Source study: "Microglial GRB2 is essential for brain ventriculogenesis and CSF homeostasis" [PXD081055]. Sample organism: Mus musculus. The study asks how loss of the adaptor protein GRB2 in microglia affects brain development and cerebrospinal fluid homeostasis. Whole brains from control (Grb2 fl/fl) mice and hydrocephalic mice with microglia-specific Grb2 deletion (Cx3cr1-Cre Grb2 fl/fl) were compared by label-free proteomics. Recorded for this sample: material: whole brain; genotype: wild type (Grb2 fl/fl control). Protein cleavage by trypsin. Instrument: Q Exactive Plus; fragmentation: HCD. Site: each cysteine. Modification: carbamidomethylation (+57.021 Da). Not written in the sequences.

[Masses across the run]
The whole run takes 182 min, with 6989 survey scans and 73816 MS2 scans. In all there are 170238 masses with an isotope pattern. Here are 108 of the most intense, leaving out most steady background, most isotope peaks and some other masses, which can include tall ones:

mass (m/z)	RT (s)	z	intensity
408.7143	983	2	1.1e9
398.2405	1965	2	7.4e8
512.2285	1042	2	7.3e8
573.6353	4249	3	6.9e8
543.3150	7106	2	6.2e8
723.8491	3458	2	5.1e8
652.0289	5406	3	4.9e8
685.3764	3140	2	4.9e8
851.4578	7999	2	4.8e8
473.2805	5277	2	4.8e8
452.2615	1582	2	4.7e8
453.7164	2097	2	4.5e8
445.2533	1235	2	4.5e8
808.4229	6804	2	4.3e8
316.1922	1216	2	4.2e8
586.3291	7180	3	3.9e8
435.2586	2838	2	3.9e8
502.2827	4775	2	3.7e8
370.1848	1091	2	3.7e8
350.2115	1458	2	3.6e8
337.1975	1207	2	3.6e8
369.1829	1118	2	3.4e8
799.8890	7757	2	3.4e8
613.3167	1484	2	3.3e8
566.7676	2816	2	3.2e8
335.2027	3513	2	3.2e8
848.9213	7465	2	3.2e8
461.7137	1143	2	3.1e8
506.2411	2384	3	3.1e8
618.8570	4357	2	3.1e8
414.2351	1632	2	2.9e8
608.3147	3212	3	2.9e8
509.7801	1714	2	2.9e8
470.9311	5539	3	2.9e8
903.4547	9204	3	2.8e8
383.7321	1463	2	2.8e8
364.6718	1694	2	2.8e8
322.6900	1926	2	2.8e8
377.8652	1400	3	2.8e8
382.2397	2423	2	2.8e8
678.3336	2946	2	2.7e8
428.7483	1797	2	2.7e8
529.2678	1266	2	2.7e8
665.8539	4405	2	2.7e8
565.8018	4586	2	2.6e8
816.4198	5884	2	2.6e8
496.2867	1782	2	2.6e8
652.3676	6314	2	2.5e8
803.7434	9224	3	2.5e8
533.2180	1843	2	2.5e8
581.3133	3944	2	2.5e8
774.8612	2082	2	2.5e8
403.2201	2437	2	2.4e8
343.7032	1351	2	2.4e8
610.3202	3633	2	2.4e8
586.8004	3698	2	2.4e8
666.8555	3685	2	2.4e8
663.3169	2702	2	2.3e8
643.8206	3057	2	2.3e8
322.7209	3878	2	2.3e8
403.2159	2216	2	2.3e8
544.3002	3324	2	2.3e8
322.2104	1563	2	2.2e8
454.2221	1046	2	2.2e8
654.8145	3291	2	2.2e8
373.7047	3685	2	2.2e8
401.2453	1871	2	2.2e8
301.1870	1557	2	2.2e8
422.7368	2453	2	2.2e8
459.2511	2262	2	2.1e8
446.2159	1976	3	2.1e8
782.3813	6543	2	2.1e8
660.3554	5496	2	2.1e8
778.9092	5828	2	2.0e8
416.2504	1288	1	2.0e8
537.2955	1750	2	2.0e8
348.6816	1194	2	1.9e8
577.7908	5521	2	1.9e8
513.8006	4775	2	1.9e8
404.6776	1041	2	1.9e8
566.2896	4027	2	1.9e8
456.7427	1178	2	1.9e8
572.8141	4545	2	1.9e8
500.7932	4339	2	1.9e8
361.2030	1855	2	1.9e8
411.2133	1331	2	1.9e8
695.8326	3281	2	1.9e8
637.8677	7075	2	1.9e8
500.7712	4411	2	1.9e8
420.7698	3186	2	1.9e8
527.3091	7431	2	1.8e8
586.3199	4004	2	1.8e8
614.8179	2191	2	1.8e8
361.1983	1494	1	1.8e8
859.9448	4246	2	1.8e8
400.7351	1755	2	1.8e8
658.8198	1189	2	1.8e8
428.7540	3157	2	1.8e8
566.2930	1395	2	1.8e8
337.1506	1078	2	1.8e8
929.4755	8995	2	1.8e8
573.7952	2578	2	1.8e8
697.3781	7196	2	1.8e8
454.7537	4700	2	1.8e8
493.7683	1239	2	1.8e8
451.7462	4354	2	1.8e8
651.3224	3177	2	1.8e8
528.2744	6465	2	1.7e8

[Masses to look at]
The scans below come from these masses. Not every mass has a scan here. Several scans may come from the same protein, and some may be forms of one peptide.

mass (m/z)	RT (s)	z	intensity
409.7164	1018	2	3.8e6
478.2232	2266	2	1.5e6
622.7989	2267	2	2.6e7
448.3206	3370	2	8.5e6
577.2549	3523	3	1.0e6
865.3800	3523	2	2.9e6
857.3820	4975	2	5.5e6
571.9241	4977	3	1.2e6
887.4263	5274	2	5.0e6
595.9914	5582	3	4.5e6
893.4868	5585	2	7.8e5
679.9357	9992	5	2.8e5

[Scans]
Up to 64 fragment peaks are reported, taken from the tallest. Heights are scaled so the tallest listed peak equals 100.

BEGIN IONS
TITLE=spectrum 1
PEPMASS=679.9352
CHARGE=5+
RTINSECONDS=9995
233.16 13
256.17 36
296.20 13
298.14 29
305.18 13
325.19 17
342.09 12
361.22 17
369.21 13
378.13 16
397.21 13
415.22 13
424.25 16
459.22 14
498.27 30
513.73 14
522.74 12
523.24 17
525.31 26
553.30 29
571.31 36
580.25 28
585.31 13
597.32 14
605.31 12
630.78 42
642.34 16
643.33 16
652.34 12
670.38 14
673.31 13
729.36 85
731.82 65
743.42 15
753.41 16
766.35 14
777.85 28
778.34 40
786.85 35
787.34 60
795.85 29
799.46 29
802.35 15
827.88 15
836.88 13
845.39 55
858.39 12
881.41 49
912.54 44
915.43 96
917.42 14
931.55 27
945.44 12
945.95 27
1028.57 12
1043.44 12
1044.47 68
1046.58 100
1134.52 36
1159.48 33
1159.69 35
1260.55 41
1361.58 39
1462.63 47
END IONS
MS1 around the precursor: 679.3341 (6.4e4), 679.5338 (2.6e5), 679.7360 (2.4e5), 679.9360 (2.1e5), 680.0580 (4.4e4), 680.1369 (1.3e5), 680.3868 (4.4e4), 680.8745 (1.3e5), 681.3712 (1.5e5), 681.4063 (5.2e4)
Matched peaks: 361.22 [y3], 498.27 [y4], 585.31 [y5], 642.34 [y6], 729.36 [y7], 858.39 [y8], 915.43 [y9], 1044.47 [y10], 522.74 [y10++], 1159.48 [y11], 580.25 [y11++], 1260.55 [y12], 630.78 [y12++], 1361.58 [y13], 1462.63 [y14], 731.82 [y14++], 795.85 [y15++], 845.39 [y16++], 945.44 [y18++], 256.17 [b3], 571.31 [b6], 670.38 [b7], 513.73 [y10-H2O++], 786.85 [y15-H2O++], 787.34 [y15-NH3++], 836.88 [y16-NH3++], 553.30 [b6-H2O], 753.41 [b8-H2O], 378.13 [DDF internal], 415.22 [VVES internal], 523.24 [y10++ iso1], 945.95 [y18++ iso1]
Proposed peptides:
  GVVESVVTIEDDFITVVQTTTDEGESGSHSVR with an M+3 precursor (0.99)
Protein: Microtubule-associated protein 2 (Map2, P20357)

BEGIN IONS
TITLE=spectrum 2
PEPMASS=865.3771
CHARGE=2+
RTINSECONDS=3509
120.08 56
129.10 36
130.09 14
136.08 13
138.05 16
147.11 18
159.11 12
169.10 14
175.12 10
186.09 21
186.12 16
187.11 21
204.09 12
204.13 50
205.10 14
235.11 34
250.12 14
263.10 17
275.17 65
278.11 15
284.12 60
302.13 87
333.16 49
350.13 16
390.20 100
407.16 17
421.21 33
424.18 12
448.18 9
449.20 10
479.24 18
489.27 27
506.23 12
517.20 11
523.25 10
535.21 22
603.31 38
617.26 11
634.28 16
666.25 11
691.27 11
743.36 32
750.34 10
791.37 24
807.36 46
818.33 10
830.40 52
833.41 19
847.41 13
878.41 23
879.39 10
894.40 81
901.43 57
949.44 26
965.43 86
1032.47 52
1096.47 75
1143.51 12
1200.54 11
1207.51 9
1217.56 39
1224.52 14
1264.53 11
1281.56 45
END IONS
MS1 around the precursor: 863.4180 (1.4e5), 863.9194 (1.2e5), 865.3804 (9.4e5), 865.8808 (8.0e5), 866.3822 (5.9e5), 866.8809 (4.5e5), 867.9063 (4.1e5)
Matched peaks: 147.11 [y1], 204.13 [y2], 275.17 [y3], 390.20 [y4], 489.27 [y5], 603.31 [y6], 750.34 [y7], 807.36 [y8], 894.40 [y9], 965.43 [y10], 1096.47 [y11], 1224.52 [y12], 1281.56 [y13], 187.11 [b2], 302.13 [b3], 449.20 [b4], 506.23 [b5], 634.28 [b6], 129.10 [y1-H2O], 130.09 [y1-NH3], 186.12 [y2-H2O], 743.36 [y8-CH4SO], 830.40 [y9-CH4SO], 901.43 [y10-CH4SO], 1032.47 [y11-CH4SO], 1207.51 [y12-NH3], 1217.56 [y13-CH4SO], 1264.53 [y13-NH3], 169.10 [b2-H2O], 284.12 [b3-H2O], 617.26 [b6-NH3], 159.11 [a2], 421.21 [a4], 186.09 [GQ internal], 205.10 [FG internal], 235.11 [DF-CO internal], 263.10 [DF internal], 333.16 [FGQ internal], 350.13 [SDF internal], 407.16 [SDFG internal], 448.18 [DFGQ internal], 120.08 [immonium F]
Proposed peptides:
  VSDFGQMASGM[+15.9949]NVDAGK (0.98)
Protein: Microtubule-associated protein 2 (Map2, P20357)

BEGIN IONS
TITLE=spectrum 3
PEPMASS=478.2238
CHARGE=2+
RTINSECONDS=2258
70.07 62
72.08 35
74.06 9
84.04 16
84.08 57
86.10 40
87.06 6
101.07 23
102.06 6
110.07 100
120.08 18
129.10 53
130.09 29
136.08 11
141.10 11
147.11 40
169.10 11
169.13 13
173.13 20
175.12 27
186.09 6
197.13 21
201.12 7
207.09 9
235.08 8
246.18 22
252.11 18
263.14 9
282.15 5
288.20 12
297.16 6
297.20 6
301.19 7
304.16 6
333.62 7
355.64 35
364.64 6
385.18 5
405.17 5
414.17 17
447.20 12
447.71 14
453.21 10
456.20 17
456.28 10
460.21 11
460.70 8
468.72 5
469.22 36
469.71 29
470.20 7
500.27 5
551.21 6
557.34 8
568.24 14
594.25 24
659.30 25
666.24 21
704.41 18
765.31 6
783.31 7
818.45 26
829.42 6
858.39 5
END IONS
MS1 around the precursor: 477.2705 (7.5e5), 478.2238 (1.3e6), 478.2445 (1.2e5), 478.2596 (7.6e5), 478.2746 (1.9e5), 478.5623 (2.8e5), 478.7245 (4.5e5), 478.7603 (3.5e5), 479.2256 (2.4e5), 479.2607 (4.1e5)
Matched peaks: 175.12 [y1], 304.16 [y2], 659.30 [y5], 858.39 [y7], 169.10 [b2], 297.16 [b3], 385.18 [y6-H2O++], 141.10 [a2], 469.22 [p-H2O++], 469.71 [p-NH3++], 70.07 [immonium P], 84.04 [immonium E-H2O], 101.07 [immonium Q], 102.06 [immonium E]
Proposed peptides:
  PAQPEEER (0.50)
  something else (0.50)
Protein: Microtubule-associated protein 2 (Map2, P20357), if the peptide is right

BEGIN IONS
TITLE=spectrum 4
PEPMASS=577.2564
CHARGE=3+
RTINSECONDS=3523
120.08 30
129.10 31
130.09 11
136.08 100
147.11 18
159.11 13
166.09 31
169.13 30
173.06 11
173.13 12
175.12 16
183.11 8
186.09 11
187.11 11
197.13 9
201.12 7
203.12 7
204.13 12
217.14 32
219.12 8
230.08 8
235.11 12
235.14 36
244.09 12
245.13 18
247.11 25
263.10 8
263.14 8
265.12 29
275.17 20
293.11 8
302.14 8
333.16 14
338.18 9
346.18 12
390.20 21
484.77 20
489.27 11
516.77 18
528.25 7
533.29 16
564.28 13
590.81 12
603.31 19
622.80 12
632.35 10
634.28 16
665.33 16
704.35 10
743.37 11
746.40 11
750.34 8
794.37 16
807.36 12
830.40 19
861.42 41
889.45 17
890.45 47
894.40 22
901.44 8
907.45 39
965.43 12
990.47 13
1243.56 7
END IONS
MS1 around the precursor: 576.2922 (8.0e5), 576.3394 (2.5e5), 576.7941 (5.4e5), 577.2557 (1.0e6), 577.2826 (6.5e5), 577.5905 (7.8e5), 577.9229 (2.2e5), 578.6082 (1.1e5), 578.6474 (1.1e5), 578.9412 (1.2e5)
The same neutral mass as scan 2, in a different charge state and at about the same time. Shared peaks include that scan's y3, y4, y5, y6, y7, y8, y9 and y10.
Matched peaks: 147.11 [y1], 204.13 [y2], 275.17 [y3], 390.20 [y4], 489.27 [y5], 603.31 [y6], 750.34 [y7], 807.36 [y8], 894.40 [y9], 965.43 [y10], 187.11 [b2], 302.14 [b3], 634.28 [b6], 129.10 [y1-H2O], 130.09 [y1-NH3], 743.37 [y8-CH4SO], 830.40 [y9-CH4SO], 159.11 [a2], 244.09 [DAG internal], 333.16 [FGQ internal], 120.08 [immonium F]
Proposed peptides:
  VSDFGQMASGM[+15.9949]NVDAGK (0.99)
Protein: Microtubule-associated protein 2 (Map2, P20357)

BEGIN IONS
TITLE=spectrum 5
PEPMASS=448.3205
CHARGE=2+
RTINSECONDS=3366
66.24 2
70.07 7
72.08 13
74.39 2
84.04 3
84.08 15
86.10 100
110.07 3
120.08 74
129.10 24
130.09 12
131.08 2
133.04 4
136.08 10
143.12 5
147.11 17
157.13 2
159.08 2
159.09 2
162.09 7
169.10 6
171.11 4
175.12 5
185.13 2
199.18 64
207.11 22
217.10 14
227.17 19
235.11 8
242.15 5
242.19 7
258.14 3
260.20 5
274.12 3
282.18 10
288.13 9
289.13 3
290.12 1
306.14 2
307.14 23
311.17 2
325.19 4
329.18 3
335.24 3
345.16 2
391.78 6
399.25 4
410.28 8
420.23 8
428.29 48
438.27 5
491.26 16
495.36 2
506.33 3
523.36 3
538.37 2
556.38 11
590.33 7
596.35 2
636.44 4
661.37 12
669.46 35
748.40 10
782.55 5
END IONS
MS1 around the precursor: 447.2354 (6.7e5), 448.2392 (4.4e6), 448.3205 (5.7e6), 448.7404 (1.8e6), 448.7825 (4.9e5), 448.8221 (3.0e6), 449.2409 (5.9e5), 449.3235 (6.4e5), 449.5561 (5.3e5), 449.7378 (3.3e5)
Matched peaks: 147.11 [y1], 260.20 [y2], 428.29 [y4], 556.38 [y5], 669.46 [y6], 335.24 [y6++], 782.55 [y7], 391.78 [y7++], 227.17 [b2], 636.44 [b6], 129.10 [y1-H2O], 130.09 [y1-NH3], 242.19 [y2-H2O], 410.28 [y4-H2O], 199.18 [a2], 157.13 [AI-CO internal], 169.10 [PA internal], 185.13 [AI internal], 282.18 [PAI internal], 70.07 [immonium P], 84.08 [immonium K-NH3], 86.10 [immonium L/I]
Proposed peptides:
  LILKPAIK (0.99)
Protein: Microtubule-associated protein 2 (Map2, P20357)
Probable co-eluting peptide: FSAVALCK [z=2] - 235.11 [b2], 306.14 [b3], 307.14 [y2], 420.23 [y3], 491.26 [y4], 590.33 [y5], 661.37 [y6], 748.40 [y7]

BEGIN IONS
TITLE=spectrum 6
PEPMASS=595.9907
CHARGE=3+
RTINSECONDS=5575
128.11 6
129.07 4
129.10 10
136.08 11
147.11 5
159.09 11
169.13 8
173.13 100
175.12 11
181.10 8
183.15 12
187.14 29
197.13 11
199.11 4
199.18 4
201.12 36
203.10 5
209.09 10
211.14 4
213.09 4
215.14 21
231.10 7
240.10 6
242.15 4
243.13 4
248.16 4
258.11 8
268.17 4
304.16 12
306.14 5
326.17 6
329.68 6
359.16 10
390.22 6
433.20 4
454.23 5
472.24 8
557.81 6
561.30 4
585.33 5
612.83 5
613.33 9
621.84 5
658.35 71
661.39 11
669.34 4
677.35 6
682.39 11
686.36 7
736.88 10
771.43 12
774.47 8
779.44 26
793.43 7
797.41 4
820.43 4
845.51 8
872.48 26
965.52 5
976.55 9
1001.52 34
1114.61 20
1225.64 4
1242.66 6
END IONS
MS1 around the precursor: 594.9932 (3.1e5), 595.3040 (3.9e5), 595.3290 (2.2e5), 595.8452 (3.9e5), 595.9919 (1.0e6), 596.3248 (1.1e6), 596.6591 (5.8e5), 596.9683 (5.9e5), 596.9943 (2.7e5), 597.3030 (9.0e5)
Matched peaks: 175.12 [y1], 304.16 [y2], 433.20 [y3], 561.30 [y4], 658.35 [y5], 329.68 [y5++], 771.43 [y6], 872.48 [y7], 1001.52 [y8], 1114.61 [y9], 557.81 [y9++], 1242.66 [y10], 621.84 [y10++], 686.36 [y11++], 736.88 [y12++], 793.43 [y13++], 201.12 [b2], 1225.64 [y10-NH3], 612.83 [y10-H2O++], 677.35 [y11-H2O++], 173.13 [a2], 183.15 [IP-CO internal], 203.10 [TE-CO internal], 211.14 [IP internal], 213.09 [TE-H2O internal], 231.10 [TE internal], 240.10 [EQ-H2O internal], 242.15 [QL internal], 243.13 [LE internal], 258.11 [EQ internal], 359.16 [TEQ internal], 472.24 [LTEQ internal]
Proposed peptides:
  SILTEQLETIPKEER (0.99)
Protein: Microtubule-associated protein 2 (Map2, P20357)
Probable co-eluting peptide: TLMALGSVAVTK [z=2] - 147.11 [y1], 215.14 [b2], 248.16 [y2], 661.39 [y7], 774.47 [y8], 845.51 [y9], 976.55 [y10]

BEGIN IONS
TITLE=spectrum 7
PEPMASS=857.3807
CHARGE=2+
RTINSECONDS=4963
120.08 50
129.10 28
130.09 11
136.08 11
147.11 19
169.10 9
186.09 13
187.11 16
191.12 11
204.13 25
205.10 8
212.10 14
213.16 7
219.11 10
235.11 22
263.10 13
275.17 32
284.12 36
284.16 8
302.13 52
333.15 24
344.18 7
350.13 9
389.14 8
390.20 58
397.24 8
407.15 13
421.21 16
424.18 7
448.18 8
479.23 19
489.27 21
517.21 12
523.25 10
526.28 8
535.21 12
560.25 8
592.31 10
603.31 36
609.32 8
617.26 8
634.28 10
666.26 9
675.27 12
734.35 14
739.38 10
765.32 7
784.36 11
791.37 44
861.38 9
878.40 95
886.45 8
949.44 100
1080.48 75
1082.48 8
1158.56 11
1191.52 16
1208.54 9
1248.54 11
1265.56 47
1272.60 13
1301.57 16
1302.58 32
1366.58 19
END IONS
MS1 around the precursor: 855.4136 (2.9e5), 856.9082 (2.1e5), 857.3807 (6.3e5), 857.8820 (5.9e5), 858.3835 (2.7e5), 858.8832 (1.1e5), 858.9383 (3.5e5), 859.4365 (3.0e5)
Compared with scan 2, this peptide measures about 15.99 Da lighter. Shared peaks include scan 2's b3, b6, y1, y2, y3, y4, y5 and y6. Moved by the same mass: scan 2's y7 to 734.35, y8 to 791.37, y9 to 878.40, y10 to 949.44, y11 to 1080.48.
Matched peaks: 147.11 [y1], 204.13 [y2], 275.17 [y3], 390.20 [y4], 489.27 [y5], 603.31 [y6], 734.35 [y7], 791.37 [y8], 878.40 [y9], 949.44 [y10], 1080.48 [y11], 1208.54 [y12], 1265.56 [y13], 187.11 [b2], 302.13 [b3], 634.28 [b6], 765.32 [b7], 129.10 [y1-H2O], 130.09 [y1-NH3], 861.38 [y9-NH3], 1248.54 [y13-NH3], 169.10 [b2-H2O], 284.12 [b3-H2O], 617.26 [b6-NH3], 186.09 [GQ internal], 205.10 [FG internal], 235.11 [DF-CO internal], 263.10 [DF internal], 333.15 [FGQ internal], 350.13 [SDF internal], 407.15 [SDFG internal], 448.18 [DFGQ internal], 120.08 [immonium F]
Proposed peptides:
  VSDFGQMASGMNVDAGK (0.99)
Protein: Microtubule-associated protein 2 (Map2, P20357)

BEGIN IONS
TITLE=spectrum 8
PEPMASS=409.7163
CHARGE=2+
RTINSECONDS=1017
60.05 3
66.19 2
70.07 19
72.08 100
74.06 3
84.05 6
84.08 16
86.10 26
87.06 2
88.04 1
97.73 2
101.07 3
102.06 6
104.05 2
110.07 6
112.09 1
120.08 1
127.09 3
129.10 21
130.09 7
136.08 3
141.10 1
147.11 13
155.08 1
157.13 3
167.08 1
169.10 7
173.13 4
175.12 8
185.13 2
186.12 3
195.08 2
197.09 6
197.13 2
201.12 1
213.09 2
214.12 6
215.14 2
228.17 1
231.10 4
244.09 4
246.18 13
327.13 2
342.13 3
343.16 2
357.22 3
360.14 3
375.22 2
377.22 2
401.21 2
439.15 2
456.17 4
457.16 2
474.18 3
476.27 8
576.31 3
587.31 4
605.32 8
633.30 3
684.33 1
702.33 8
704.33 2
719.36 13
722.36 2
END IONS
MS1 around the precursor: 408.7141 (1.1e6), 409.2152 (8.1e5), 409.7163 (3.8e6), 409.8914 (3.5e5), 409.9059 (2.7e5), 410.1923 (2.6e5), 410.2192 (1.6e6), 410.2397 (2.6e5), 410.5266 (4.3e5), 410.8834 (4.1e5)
Matched peaks: 147.11 [y1], 246.18 [y2], 375.22 [y3], 476.27 [y4], 605.32 [y5], 719.36 [y6], 214.12 [b2], 343.16 [b3], 129.10 [y1-H2O], 130.09 [y1-NH3], 228.17 [y2-H2O], 357.22 [y3-H2O], 587.31 [y5-H2O], 702.33 [y6-NH3], 197.09 [b2-NH3], 186.12 [a2], 401.21 [p-NH3++], 213.09 [ET-H2O internal], 231.10 [ET internal], 244.09 [NE internal], 342.13 [ETE-H2O internal], 360.14 [ETE internal], 474.18 [NETE internal], 72.08 [immonium V], 74.06 [immonium T], 84.05 [immonium E-H2O], 84.08 [immonium K-NH3], 87.06 [immonium N], 102.06 [immonium E]
Proposed peptides:
  VNETEVK (0.99)
Protein: Microtubule-associated protein 2 (Map2, P20357)

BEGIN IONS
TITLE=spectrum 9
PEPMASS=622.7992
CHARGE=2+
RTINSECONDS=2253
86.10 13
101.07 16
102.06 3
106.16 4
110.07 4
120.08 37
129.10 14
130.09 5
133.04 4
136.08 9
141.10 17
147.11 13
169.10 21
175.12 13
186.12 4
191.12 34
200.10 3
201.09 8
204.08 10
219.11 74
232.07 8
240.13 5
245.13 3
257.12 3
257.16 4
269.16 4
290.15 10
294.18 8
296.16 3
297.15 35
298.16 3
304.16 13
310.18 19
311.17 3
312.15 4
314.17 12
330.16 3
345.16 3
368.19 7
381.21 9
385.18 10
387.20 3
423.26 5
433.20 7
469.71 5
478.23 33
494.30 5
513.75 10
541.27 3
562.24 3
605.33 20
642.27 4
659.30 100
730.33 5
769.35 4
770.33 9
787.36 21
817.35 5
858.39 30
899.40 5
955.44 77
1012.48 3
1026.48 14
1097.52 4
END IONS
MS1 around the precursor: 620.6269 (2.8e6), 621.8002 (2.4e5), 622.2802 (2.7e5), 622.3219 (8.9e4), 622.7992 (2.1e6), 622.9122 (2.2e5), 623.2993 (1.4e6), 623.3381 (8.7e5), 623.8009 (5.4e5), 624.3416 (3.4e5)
Matched peaks: 175.12 [y1], 304.16 [y2], 433.20 [y3], 562.24 [y4], 659.30 [y5], 787.36 [y6], 858.39 [y7], 955.44 [y8], 478.23 [y8++], 1026.48 [y9], 513.75 [y9++], 1097.52 [y10], 219.11 [b2], 290.15 [b3], 387.20 [b4], 642.27 [y5-NH3], 769.35 [y6-H2O], 770.33 [y6-NH3], 385.18 [y6-H2O++], 469.71 [y8-NH3++], 191.12 [a2], 141.10 [AP-CO internal], 169.10 [AP internal], 200.10 [AQ internal], 240.13 [AAP internal], 297.15 [PAQ internal], 311.17 [AAPA internal], 368.19 [APAQ internal], 101.07 [immonium Q], 102.06 [immonium E], 120.08 [immonium F]
Proposed peptides:
  FAAPAQPEEER (0.99)
Protein: Microtubule-associated protein 2 (Map2, P20357)

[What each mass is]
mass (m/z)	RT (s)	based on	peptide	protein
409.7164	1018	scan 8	VNETEVK	Map2
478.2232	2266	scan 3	PAQPEEER (uncertain)	Map2, if the peptide is right
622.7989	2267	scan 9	FAAPAQPEEER	Map2
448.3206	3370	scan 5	LILKPAIK	Map2
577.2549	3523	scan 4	VSDFGQMASGM[+15.9949]NVDAGK	Map2
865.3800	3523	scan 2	VSDFGQMASGM[+15.9949]NVDAGK	Map2
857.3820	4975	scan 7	VSDFGQMASGMNVDAGK	Map2
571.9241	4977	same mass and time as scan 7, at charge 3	VSDFGQMASGMNVDAGK	Map2
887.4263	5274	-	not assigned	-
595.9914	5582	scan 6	SILTEQLETIPKEER	Map2
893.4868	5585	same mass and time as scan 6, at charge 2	SILTEQLETIPKEER	Map2
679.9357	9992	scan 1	GVVESVVTIEDDFITVVQTTTDEGESGSHSVR with an M+3 precursor	Map2

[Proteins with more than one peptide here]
- Scans 1, 2, 4, 5, 6, 7, 8 and 9: 6 peptides of Microtubule-associated protein 2 (Map2, P20357). These scans cover residues 1056-1072, 1111-1117, 1285-1327, 1403-1417 and 1490-1497 of its 1828 residues. Scan 3 may belong here too.